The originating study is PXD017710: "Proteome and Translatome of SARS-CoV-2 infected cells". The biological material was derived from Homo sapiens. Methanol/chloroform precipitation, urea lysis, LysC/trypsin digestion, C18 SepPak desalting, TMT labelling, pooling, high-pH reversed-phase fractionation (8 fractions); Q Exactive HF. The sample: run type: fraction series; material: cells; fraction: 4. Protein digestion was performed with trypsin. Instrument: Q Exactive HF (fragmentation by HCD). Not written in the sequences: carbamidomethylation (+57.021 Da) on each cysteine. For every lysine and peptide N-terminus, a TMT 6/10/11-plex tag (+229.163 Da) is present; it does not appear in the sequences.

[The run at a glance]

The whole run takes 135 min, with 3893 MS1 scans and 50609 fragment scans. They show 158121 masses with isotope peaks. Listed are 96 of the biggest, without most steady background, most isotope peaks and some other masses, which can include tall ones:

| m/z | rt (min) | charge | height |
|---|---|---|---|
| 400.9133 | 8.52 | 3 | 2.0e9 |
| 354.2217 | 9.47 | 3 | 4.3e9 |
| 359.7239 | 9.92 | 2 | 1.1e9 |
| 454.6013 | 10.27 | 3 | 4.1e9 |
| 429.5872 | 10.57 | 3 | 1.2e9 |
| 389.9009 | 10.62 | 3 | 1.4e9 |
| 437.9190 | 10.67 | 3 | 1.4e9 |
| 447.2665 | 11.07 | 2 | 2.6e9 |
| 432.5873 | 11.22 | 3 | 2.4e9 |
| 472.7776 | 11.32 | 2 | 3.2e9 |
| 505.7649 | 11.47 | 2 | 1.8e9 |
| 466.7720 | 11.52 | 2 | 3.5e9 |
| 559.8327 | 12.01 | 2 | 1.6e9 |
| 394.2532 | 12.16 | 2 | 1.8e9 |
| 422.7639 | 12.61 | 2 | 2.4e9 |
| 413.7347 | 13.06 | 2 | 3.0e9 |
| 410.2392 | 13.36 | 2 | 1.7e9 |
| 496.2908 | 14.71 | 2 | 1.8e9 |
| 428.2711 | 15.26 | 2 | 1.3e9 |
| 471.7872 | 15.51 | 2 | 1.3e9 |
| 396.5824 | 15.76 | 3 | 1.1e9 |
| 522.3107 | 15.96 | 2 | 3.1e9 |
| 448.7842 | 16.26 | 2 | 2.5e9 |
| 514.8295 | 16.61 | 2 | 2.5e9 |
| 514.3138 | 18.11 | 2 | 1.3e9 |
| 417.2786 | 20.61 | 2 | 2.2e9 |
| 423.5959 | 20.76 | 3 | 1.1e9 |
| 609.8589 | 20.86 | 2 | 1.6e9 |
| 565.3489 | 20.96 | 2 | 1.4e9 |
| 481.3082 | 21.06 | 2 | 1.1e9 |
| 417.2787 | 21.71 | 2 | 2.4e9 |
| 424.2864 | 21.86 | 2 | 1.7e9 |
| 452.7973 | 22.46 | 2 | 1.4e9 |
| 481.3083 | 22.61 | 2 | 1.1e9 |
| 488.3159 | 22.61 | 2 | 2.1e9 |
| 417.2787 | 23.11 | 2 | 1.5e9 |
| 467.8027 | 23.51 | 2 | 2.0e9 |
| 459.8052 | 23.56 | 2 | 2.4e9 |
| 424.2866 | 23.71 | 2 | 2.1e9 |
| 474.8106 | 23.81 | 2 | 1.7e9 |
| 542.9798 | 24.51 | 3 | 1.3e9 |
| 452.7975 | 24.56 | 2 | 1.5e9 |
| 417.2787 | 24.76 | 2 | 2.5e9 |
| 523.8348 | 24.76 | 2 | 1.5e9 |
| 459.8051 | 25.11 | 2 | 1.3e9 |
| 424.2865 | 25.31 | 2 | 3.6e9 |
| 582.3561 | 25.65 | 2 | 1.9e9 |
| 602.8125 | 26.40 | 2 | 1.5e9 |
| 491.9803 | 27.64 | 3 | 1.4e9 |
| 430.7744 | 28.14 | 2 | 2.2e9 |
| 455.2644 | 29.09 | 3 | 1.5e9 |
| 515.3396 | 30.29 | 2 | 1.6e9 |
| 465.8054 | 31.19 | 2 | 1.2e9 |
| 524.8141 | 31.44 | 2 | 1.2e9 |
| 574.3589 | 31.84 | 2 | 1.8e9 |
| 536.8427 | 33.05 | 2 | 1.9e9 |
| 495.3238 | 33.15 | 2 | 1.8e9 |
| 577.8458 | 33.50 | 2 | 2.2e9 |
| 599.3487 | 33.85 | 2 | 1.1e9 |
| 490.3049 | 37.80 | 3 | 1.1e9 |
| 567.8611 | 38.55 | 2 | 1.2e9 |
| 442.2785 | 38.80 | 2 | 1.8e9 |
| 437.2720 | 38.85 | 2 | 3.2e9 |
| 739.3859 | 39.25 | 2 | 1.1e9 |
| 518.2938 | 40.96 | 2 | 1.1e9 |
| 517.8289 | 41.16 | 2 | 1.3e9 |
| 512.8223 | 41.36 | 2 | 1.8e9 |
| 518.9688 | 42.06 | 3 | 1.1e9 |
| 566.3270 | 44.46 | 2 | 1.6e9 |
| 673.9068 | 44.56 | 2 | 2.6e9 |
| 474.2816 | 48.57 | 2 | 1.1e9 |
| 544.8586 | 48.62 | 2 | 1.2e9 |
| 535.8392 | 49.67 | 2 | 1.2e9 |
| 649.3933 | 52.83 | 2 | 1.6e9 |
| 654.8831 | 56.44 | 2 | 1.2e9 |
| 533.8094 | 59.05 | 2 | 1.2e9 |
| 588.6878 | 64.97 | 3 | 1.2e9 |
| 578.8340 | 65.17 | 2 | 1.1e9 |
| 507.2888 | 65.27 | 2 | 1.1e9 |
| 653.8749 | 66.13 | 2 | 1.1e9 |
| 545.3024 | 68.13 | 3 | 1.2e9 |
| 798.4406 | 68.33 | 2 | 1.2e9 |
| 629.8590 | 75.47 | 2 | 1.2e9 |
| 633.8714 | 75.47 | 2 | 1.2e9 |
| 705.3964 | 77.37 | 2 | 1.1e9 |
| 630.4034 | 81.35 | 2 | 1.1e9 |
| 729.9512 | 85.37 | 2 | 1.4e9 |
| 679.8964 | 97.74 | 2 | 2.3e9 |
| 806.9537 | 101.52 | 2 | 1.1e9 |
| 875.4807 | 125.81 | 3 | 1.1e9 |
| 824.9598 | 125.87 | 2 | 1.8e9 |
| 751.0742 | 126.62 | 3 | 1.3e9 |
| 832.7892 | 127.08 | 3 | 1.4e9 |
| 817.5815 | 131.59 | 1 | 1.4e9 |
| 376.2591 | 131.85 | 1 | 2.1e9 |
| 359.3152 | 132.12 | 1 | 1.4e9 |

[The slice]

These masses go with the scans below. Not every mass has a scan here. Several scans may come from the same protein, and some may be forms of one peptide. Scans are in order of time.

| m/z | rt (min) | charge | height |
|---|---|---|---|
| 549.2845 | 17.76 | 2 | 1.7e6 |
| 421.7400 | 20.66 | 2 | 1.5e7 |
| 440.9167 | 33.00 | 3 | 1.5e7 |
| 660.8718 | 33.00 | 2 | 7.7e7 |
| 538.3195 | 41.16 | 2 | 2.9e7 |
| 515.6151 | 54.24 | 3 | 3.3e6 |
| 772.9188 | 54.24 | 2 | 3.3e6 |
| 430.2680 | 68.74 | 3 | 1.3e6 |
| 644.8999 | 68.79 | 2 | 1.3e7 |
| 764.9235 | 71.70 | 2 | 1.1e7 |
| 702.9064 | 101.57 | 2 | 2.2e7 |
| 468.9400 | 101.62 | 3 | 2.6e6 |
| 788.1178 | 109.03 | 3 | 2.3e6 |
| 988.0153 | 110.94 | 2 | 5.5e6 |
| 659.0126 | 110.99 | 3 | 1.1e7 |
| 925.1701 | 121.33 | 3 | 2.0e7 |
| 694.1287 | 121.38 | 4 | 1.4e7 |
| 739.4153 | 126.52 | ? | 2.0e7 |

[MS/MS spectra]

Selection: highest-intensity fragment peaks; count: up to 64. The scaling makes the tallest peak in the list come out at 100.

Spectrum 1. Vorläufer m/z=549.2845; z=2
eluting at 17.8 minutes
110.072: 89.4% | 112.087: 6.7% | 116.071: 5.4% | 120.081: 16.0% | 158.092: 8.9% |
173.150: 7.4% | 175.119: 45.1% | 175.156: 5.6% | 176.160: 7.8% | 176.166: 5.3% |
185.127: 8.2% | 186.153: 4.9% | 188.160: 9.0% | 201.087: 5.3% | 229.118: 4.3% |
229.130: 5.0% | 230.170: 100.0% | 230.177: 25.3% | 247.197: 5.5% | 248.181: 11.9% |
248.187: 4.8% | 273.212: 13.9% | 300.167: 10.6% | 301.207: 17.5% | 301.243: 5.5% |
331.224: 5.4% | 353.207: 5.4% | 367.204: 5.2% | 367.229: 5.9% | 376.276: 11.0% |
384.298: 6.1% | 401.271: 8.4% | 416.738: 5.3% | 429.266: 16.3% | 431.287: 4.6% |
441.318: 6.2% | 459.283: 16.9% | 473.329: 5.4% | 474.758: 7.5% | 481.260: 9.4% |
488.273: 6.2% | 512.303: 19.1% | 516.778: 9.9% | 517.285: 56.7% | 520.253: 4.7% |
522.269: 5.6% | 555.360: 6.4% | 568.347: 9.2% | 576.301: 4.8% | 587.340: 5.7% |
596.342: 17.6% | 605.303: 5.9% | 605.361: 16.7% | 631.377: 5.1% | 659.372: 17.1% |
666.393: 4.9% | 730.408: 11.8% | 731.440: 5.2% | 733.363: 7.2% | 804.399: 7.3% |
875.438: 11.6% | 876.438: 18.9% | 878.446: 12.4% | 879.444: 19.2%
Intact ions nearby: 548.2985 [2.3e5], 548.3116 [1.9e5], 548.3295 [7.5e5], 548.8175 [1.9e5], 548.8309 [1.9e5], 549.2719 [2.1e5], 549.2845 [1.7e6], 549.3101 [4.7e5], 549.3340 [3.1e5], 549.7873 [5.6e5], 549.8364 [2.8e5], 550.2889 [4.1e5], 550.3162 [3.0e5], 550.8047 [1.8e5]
Peptide matches:
1) AQM(+15.99)FAER | fairly high
From: Probable ATP-dependent RNA helicase DDX27 (DDX27, Q96GQ7)
Annotation: R-NH3 immonium 112.09, F immonium 120.08, y1-NH3 158.09, y1 175.12, cleaved tag 230.17, a1 273.21, b1 301.21, a2 401.27, b2 429.27, b3-CH4SO 512.30, p-CH4SO^2 517.29, y4 522.27, b3 576.30, y5-CH4SO 605.30, b4-CH4SO 659.37, b5-CH4SO 730.41, y6-CH4SO 733.36

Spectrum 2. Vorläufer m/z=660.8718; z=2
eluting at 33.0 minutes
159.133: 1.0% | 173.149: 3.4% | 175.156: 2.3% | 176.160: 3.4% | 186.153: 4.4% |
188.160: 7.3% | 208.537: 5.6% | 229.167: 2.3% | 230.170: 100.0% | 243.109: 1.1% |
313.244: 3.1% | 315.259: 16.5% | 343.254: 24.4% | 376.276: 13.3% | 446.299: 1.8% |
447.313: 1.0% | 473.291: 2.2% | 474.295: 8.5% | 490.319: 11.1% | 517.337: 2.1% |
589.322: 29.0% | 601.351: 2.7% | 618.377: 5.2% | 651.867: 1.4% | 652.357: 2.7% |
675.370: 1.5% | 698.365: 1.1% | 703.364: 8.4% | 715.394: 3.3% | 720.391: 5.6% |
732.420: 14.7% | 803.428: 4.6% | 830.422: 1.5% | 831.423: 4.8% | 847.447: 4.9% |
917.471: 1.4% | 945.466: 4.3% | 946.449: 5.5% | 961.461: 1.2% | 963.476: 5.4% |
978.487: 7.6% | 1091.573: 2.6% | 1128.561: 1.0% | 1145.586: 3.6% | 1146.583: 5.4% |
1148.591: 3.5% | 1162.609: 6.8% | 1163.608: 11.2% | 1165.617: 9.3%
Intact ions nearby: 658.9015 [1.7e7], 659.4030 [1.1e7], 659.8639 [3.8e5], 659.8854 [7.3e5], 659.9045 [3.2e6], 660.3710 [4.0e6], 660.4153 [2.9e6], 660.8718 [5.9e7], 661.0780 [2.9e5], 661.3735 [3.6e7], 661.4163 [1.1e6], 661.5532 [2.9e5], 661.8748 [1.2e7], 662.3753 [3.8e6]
Peptide matches:
1) LMDNQNK | high
From: Cadherin-1 (CDH1, P12830)
Annotation: cleaved tag 230.17, int(NQ) 243.11, a1 315.26, b1 343.25, y1 376.28, a2 446.30, y2-NH3 473.29, b2 474.30, y2 490.32, b3 589.32, y3-NH3 601.35, y3 618.38, p-H2O^2 651.87, p-NH3^2 652.36, a4 675.37, b4 703.36, y4-NH3 715.39, y4 732.42, a5 803.43, y5-NH3 830.42, b5 831.42, y5 847.45, a6 917.47, b6 945.47, y6-NH3 961.46, y6 978.49

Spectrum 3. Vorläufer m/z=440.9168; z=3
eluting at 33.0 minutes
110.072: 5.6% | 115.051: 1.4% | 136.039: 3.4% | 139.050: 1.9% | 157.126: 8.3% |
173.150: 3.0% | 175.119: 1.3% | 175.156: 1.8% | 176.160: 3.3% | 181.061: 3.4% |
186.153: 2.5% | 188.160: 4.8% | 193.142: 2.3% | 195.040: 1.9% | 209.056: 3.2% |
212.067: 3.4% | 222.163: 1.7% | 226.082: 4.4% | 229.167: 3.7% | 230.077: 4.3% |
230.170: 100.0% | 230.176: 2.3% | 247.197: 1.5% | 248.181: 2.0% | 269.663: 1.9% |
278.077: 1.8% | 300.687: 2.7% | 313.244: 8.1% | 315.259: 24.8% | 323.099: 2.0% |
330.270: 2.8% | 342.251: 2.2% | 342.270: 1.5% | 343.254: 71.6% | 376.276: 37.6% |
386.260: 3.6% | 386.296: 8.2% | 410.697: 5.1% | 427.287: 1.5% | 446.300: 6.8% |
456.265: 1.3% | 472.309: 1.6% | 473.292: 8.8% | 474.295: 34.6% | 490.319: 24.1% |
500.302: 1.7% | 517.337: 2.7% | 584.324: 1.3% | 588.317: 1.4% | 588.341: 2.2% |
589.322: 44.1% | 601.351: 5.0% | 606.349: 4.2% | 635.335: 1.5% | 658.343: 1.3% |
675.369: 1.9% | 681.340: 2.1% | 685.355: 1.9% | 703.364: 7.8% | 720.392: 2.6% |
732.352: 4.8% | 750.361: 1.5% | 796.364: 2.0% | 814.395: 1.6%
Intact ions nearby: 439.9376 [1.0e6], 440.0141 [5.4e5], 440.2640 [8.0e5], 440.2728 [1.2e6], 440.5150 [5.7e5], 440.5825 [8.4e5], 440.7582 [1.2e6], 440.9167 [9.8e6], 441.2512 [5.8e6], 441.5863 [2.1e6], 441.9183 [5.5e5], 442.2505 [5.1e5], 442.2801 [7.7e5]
Same neutral mass as scan 2, at another charge and at about the same time. Recurring here: scan 2's b1, b2, b3, b4, y1 and y2.
Peptide matches:
1) LMDNQNK | high
From: Cadherin-1 (CDH1, P12830)
Annotation: int(DN) 230.08, cleaved tag 230.17, a1 315.26, b1 343.25, y1 376.28, a2 446.30, y2-H2O 472.31, y2-NH3 473.29, b2 474.30, y2 490.32, b3 589.32, y3-NH3 601.35, a4 675.37, b4-H2O 685.36, b4 703.36, b5-NH3 814.40

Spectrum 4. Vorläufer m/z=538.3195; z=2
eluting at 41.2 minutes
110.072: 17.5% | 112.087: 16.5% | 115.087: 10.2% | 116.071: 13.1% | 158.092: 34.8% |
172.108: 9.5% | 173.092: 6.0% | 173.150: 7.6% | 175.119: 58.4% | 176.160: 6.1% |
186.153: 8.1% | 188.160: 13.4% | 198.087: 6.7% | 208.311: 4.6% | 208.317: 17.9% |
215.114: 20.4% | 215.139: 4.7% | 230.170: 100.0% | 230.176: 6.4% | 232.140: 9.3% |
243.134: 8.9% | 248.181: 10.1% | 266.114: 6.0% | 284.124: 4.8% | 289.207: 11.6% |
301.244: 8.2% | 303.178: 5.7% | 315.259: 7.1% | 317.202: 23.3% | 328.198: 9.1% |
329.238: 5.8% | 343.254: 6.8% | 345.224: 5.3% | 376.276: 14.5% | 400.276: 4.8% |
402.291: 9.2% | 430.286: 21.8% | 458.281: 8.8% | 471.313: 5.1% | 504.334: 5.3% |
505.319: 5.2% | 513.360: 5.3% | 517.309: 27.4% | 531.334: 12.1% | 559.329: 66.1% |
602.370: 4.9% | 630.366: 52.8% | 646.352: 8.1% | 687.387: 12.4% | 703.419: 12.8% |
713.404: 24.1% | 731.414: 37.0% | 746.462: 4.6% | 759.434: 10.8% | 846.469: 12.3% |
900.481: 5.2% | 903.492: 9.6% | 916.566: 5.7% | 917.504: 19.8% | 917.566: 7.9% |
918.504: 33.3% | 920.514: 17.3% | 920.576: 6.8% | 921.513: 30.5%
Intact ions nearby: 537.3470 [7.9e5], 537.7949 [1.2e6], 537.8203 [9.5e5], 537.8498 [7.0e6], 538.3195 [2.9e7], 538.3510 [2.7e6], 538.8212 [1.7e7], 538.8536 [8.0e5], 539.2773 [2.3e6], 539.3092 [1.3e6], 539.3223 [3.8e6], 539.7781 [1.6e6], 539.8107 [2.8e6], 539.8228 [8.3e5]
Peptide matches:
1) SLEATLGR | high
From: Small ribosomal subunit protein mS31 (MRPS31, Q92665)
Annotation: R-NH3 immonium 112.09, y1-NH3 158.09, int(AT) 173.09, y1 175.12, y2-NH3 215.11, int(TL) 215.14, cleaved tag 230.17, y2 232.14, int(LE) 243.13, a1 289.21, b1 317.20, y3-NH3 328.20, y3 345.22, a2 402.29, b2 430.29, y5 517.31, a3 531.33, b3 559.33, a4 602.37, b4 630.37, y6 646.35, a5 703.42, b5-H2O 713.40, b5 731.41, y7 759.43

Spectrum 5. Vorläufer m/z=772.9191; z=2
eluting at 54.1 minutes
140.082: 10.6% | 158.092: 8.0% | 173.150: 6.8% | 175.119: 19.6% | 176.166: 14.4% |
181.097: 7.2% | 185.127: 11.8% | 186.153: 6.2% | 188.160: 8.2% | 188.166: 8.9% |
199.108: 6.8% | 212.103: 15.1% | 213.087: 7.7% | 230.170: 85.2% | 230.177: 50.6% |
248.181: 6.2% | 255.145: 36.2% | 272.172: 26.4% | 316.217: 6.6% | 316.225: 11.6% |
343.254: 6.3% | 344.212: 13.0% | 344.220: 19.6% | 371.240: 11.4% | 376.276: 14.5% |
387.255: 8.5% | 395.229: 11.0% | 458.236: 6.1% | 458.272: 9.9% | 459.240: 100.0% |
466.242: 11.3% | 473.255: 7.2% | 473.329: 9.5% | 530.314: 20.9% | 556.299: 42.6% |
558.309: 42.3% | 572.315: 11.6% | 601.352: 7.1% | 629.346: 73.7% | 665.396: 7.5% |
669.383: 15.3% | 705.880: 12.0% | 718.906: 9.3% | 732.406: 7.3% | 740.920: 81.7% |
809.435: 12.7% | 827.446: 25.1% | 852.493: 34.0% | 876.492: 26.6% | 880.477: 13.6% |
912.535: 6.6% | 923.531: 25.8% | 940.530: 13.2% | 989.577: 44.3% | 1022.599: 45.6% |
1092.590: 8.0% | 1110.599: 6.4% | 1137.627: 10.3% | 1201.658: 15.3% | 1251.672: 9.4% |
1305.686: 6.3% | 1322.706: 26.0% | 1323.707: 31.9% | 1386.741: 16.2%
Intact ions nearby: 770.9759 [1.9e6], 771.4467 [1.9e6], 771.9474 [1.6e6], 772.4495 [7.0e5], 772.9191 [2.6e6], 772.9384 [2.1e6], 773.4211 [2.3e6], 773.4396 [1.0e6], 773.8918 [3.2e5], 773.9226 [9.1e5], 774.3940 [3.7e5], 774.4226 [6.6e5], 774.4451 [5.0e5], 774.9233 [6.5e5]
Peptide matches:
1) NDVAPTLM(+15.99)SVPR | high
From: Cadherin-1 (CDH1, P12830)
Annotation: y1-NH3 158.09, y1 175.12, cleaved tag 230.17, y2-NH3 255.15, y2 272.17, a1 316.22, b1 344.21, y3 371.24, y4 458.27, b2 459.24, a3 530.31, b3 558.31, a4 601.35, b4 629.35, p-CH4SO^2 740.92, b6-H2O 809.44, b6 827.45, y8-CH4SO 852.49, a7 912.54, y9-CH4SO 923.53, b7 940.53, y10-CH4SO 1022.60, b9-CH4SO 1110.60, y11-CH4SO 1137.63

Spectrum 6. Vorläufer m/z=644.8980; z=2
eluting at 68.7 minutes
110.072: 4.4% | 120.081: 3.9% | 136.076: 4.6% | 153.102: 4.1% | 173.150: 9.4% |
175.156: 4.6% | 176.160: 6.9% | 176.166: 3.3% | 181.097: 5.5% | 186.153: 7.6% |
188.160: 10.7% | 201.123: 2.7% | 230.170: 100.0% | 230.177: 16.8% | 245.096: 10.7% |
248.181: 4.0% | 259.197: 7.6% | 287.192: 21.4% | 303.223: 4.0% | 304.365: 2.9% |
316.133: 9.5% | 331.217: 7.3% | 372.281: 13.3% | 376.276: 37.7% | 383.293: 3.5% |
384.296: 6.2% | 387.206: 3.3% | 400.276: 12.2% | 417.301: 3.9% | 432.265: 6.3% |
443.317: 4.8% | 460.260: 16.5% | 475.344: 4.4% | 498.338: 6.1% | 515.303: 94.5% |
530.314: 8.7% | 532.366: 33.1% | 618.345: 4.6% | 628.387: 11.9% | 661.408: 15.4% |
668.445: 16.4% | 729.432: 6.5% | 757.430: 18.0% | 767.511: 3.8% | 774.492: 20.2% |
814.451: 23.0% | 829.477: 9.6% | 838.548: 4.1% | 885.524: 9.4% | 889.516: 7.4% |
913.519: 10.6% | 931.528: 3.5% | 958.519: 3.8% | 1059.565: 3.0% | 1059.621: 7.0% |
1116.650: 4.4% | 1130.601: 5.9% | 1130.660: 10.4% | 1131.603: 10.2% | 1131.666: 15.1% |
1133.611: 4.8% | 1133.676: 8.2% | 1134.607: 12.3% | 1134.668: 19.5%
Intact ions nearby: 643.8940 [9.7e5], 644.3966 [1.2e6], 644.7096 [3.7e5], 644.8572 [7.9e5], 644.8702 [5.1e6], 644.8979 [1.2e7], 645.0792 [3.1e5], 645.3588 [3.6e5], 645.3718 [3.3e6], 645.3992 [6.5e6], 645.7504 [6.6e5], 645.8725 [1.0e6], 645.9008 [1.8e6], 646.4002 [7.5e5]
Peptide matches:
1) GLDIEGVK | high
From: Probable ATP-dependent RNA helicase DDX27 (DDX27, Q96GQ7)
Annotation: cleaved tag 230.17, a1 259.20, b1 287.19, a2 372.28, y1 376.28, b2 400.28, y2 475.34, b3 515.30, y3 532.37, b4 628.39, y4 661.41, a5 729.43, b5 757.43, y5 774.49, b6 814.45, a7 885.52, y6 889.52, b7 913.52

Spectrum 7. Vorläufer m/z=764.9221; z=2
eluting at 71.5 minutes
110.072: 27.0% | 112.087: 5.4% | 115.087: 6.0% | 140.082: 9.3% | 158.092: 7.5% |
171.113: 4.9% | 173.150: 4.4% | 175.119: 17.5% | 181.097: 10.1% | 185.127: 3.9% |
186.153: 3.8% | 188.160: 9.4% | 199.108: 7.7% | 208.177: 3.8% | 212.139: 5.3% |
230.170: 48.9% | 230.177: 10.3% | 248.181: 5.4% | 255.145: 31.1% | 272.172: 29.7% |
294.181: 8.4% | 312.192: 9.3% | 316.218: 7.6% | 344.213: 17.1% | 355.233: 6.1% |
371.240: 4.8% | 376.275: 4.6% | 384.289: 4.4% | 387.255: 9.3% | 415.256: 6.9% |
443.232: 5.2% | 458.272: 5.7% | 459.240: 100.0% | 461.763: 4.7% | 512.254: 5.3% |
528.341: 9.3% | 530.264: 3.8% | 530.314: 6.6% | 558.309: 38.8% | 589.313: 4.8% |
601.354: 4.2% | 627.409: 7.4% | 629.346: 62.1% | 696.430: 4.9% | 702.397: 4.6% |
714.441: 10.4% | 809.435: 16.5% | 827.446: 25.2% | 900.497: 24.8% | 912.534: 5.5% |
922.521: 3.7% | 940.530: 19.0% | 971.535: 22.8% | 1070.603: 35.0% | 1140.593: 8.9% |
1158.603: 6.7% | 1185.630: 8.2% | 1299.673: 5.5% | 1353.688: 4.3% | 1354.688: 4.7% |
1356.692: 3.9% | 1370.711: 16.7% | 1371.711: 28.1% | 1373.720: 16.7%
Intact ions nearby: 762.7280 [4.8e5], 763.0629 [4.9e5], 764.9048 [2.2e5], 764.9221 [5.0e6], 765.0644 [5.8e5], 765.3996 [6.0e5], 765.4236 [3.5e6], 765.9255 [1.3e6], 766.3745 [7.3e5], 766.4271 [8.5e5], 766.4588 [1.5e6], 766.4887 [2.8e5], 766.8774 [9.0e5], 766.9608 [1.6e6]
Compared with scan 5, this peptide measures about 15.99 Da lighter. The peaks in common include scan 5's b3, b4, b6, b7, y1, y2, y3 and y4.
Peptide matches:
1) NDVAPTLMSVPR | high
From: Cadherin-1 (CDH1, P12830)
Annotation: R-NH3 immonium 112.09, y1-NH3 158.09, int(VA) 171.11, y1 175.12, int(PT-H2O) 181.10, int(PT) 199.11, cleaved tag 230.17, y2-NH3 255.15, y2 272.17, int(PTL-H2O) 294.18, int(PTL) 312.19, a1 316.22, b1 344.21, y3 371.24, int(PTLM) 443.23, y4 458.27, b2 459.24, int(PTLMS) 530.26, a3 530.31, b3 558.31, y5 589.31, a4 601.35, b4 629.35, y6 702.40, b6-H2O 809.44, b6 827.45, y8 900.50, a7 912.53, b7-H2O 922.52, b7 940.53, y9 971.54, y10 1070.60, b9-H2O 1140.59, b9 1158.60, y11 1185.63

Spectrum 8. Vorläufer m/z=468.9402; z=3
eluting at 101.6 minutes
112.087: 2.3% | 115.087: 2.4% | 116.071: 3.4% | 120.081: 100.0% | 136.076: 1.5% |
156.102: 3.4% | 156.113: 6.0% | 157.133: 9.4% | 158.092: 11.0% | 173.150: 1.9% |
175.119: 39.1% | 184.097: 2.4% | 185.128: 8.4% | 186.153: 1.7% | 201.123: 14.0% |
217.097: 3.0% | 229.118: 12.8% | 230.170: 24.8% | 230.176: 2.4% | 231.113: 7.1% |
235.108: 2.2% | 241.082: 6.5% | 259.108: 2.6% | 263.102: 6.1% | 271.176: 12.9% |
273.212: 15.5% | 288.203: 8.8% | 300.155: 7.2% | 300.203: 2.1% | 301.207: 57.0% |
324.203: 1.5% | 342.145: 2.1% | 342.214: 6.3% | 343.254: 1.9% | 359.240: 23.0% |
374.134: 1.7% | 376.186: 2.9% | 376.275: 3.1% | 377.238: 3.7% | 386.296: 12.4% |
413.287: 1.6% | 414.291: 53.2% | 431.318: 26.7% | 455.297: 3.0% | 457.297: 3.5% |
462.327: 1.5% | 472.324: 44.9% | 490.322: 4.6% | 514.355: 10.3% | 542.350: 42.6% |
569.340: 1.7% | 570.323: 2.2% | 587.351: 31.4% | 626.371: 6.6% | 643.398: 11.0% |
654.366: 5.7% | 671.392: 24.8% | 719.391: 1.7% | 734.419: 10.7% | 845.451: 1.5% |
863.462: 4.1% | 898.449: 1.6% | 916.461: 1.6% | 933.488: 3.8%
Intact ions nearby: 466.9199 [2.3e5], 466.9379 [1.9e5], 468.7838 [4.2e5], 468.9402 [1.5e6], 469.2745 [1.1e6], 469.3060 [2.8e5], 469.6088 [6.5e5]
Peptide matches:
1) ALQEFDLALR | high
From: Probable ATP-dependent RNA helicase DDX27 (DDX27, Q96GQ7)
Annotation: R-NH3 immonium 112.09, F immonium 120.08, int(LA-CO) 157.13, y1-NH3 158.09, y1 175.12, int(LA) 185.13, int(DL-CO) 201.12, int(DL) 229.12, cleaved tag 230.17, int(FD-CO) 235.11, int(FD) 263.10, y2-NH3 271.18, a1 273.21, y2 288.20, int(DLA) 300.16, b1 301.21, y3-NH3 342.21, y3 359.24, int(FDL) 376.19, a2 386.30, b2 414.29, y4-NH3 455.30, y4 472.32, a3 514.36, b3 542.35, y5-H2O 569.34, y5-NH3 570.32, y5 587.35, a4 643.40, b4-NH3 654.37, b4 671.39, y6 734.42, y7-H2O 845.45, y7 863.46, b6-NH3 916.46, b6 933.49

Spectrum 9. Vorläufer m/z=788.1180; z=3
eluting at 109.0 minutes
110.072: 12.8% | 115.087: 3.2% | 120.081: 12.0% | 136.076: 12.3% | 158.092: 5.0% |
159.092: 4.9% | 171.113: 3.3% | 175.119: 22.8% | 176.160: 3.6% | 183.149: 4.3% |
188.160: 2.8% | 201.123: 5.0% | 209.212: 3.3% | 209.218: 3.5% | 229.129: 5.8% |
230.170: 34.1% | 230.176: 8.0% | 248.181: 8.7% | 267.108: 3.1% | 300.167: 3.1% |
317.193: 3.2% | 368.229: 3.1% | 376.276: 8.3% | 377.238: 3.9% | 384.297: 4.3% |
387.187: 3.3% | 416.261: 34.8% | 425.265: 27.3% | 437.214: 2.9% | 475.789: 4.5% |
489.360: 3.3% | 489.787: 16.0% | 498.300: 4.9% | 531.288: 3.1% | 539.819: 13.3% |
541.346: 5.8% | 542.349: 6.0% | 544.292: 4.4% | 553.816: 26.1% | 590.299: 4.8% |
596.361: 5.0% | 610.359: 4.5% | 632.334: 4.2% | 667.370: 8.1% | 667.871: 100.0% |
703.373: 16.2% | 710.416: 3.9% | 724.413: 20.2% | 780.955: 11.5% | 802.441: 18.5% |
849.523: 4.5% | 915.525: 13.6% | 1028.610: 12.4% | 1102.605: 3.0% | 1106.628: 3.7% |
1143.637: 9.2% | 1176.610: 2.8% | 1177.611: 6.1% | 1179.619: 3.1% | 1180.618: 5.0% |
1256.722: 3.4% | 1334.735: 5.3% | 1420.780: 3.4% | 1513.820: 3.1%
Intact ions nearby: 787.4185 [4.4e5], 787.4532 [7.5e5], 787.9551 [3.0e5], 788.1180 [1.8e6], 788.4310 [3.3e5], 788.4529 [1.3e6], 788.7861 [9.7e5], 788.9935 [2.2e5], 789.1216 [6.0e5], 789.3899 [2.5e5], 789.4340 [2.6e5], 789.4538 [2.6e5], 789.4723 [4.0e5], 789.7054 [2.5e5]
Peptide matches:
1) FKDEQIDILVATDVAAR | high
From: Probable ATP-dependent RNA helicase DDX27 (DDX27, Q96GQ7)
Annotation: F immonium 120.08, y1-NH3 158.09, int(VA) 171.11, y1 175.12, y2-NH3 229.13, cleaved tag 230.17, y3-NH3 300.17, y3 317.19, b1 377.24, int(VATD) 387.19, y4 416.26, b3^2 425.27, b4^2 489.79, y5 531.29, b5^2 553.82, b6^2 610.36, y6 632.33, b7^2 667.87, y7 703.37, b8^2 724.41, b9^2 780.96, y8 802.44, b3 849.52, y9 915.53, y10 1028.61, b5 1106.63, y11 1143.64, y12 1256.72, b7 1334.74, y14 1513.82

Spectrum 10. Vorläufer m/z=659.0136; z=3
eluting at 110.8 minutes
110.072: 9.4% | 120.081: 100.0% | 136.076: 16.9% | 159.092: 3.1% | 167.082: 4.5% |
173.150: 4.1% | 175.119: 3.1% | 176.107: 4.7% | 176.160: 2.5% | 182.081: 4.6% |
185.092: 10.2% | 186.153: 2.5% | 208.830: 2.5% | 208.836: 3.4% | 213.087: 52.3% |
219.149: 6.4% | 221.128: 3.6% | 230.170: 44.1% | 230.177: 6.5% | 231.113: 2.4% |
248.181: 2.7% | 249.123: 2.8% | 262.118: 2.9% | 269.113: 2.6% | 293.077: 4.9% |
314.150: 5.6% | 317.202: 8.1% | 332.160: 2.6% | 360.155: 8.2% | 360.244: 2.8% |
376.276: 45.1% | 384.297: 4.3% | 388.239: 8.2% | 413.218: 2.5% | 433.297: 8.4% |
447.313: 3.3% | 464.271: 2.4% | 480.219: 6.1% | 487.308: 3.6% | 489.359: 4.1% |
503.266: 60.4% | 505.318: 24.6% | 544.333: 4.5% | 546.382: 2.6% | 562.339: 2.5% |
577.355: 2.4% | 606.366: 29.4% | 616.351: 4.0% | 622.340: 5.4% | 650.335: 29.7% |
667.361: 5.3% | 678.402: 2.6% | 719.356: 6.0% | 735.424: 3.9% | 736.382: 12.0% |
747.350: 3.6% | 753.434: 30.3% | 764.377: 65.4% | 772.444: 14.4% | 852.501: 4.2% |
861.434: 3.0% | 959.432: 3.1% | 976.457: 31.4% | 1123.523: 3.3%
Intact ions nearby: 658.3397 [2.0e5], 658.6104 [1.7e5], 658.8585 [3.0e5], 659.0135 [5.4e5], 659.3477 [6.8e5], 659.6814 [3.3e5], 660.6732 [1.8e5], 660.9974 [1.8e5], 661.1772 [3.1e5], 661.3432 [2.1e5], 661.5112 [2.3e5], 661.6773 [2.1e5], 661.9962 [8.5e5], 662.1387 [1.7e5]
Peptide matches:
1) SADFNPDFVFTEK | high
From: Probable ATP-dependent RNA helicase DDX27 (DDX27, Q96GQ7)
Annotation: F immonium 120.08, int(PD-CO) 185.09, int(PD) 213.09, int(FT-CO) 221.13, cleaved tag 230.17, int(FT-H2O) 231.11, int(FT) 249.12, int(FN) 262.12, b1 317.20, int(PDF) 360.16, a2 360.24, y1 376.28, b2 388.24, y2-H2O 487.31, b3 503.27, y2 505.32, y3 606.37, a4 622.34, b4 650.34, y4-H2O 735.42, a5 736.38, b5-NH3 747.35, y4 753.43, b5 764.38, y5 852.50, b6 861.43, b7-NH3 959.43, b7 976.46, b8 1123.52

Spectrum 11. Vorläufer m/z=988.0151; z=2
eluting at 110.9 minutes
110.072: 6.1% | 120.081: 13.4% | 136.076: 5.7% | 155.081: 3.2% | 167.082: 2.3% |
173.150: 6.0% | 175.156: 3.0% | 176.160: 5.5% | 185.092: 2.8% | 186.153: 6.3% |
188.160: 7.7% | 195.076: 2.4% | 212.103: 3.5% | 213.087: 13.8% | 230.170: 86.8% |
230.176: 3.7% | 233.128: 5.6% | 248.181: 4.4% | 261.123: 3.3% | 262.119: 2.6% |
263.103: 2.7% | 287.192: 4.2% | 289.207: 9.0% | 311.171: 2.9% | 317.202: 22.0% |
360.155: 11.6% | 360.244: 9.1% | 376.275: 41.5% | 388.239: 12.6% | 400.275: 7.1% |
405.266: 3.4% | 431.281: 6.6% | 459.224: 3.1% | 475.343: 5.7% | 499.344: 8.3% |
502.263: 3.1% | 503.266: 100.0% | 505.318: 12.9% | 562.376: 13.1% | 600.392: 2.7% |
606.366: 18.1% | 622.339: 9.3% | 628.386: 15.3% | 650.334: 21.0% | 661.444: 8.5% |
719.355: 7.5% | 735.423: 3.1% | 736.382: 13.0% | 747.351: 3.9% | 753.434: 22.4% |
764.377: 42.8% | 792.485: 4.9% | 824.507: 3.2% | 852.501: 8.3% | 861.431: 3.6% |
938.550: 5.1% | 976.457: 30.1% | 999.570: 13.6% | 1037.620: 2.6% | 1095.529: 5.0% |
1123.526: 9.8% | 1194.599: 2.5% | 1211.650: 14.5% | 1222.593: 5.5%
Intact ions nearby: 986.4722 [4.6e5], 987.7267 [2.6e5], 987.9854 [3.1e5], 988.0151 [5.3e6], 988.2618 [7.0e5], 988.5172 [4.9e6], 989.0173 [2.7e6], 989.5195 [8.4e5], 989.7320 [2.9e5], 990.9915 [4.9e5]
The same neutral mass as scan 10, in a different charge state and at about the same time. The peaks in common include scan 10's b6, b7, b8, y1, y2, y3, y4 and y5.
Peptide matches:
1) SADFNPDFVFTEK | high
From: Probable ATP-dependent RNA helicase DDX27 (DDX27, Q96GQ7)
Annotation: F immonium 120.08, int(PD-CO) 185.09, int(NP) 212.10, int(PD) 213.09, cleaved tag 230.17, int(FN) 262.12, int(DF) 263.10, a1 289.21, b1 317.20, int(PDF) 360.16, a2 360.24, y1 376.28, b2 388.24, int(PDFV) 459.22, b3 503.27, y2 505.32, y3 606.37, a4 622.34, b4 650.33, y4-H2O 735.42, a5 736.38, b5-NH3 747.35, y4 753.43, b5 764.38, y5 852.50, b6 861.43, b7 976.46, y6 999.57, a8 1095.53, b8 1123.53, a9 1194.60, y8 1211.65, b9 1222.59

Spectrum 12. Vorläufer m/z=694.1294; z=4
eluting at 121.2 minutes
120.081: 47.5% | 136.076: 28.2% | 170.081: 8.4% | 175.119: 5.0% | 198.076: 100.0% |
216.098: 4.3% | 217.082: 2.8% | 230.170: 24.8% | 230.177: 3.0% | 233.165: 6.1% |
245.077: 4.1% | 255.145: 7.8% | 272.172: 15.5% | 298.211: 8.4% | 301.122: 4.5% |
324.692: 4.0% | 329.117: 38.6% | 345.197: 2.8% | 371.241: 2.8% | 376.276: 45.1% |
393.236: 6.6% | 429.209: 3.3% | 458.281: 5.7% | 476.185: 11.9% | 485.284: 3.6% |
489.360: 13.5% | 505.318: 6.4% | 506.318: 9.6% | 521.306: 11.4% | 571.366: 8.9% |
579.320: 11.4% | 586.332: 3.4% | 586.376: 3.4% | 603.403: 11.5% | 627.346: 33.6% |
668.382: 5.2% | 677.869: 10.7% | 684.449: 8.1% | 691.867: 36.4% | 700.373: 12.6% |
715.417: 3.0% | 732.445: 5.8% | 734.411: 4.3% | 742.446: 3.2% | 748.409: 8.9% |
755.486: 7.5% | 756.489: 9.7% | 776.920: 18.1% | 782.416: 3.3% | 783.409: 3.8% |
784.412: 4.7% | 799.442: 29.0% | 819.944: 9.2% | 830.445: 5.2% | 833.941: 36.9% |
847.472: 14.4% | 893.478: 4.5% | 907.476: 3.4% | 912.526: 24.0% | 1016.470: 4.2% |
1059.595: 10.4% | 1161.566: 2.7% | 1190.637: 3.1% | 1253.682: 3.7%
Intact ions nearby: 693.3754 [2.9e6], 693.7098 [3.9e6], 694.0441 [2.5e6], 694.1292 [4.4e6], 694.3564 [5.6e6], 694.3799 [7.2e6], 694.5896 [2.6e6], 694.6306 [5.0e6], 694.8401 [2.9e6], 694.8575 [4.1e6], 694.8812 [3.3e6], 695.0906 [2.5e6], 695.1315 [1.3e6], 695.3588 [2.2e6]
Peptide matches:
1) YLPRPANPDEIGNFIDENLK | high
From: Cadherin-1 (CDH1, P12830)
Annotation: F immonium 120.08, Y immonium 136.08, int(DE-CO) 217.08, cleaved tag 230.17, int(DE) 245.08, y1 376.28, b1 393.24, y2 489.36, b2 506.32, b7^2 521.31, y3-NH3 586.38, y3 603.40, b9^2 627.35, b10^2 691.87, y4-NH3 715.42, y4 732.45, b4-NH3 742.45, b11^2 748.41, b12^2 776.92, y5-NH3 830.45, b13^2 833.94, y5 847.47, b14^2 907.48, b9 1253.68
Likely interfering peptide: DLLIAYYDVDYEK/3 at m/z 693.38, with b2 458.28, y2 505.32, b3 571.37, y3 668.38, b4 684.45, b5 755.49, y4 783.41

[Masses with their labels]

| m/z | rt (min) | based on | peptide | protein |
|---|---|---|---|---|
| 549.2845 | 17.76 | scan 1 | AQM(+15.99)FAER | DDX27 |
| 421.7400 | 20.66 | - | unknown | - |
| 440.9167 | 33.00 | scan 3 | LMDNQNK | CDH1 |
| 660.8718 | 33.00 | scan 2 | LMDNQNK | CDH1 |
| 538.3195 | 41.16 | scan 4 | SLEATLGR | MRPS31 |
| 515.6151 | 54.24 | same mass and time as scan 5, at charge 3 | NDVAPTLM(+15.99)SVPR | CDH1 |
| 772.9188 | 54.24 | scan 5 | NDVAPTLM(+15.99)SVPR | CDH1 |
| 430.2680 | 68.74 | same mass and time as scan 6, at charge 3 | GLDIEGVK | DDX27 |
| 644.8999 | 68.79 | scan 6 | GLDIEGVK | DDX27 |
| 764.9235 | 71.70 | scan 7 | NDVAPTLMSVPR | CDH1 |
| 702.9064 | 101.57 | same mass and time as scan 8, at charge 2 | ALQEFDLALR | DDX27 |
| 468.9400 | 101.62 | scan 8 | ALQEFDLALR | DDX27 |
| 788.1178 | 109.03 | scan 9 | FKDEQIDILVATDVAAR | DDX27 |
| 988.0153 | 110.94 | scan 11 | SADFNPDFVFTEK | DDX27 |
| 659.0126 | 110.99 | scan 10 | SADFNPDFVFTEK | DDX27 |
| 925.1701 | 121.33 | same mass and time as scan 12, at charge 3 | YLPRPANPDEIGNFIDENLK | CDH1 |
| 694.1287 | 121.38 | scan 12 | YLPRPANPDEIGNFIDENLK | CDH1 |
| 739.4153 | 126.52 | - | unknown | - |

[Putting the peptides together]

- Scans 1, 6, 8, 9, 10 and 11: 5 peptides of Probable ATP-dependent RNA helicase DDX27 (DDX27, Q96GQ7). These scans cover residues 48-60, 478-502, 636-645 and 676-682 of its 765 residues.
- Scans 2, 3, 5, 7 and 12: 3 peptides of Cadherin-1 (CDH1, P12830). These scans cover residues 669-675 and 785-816 of its 882 residues.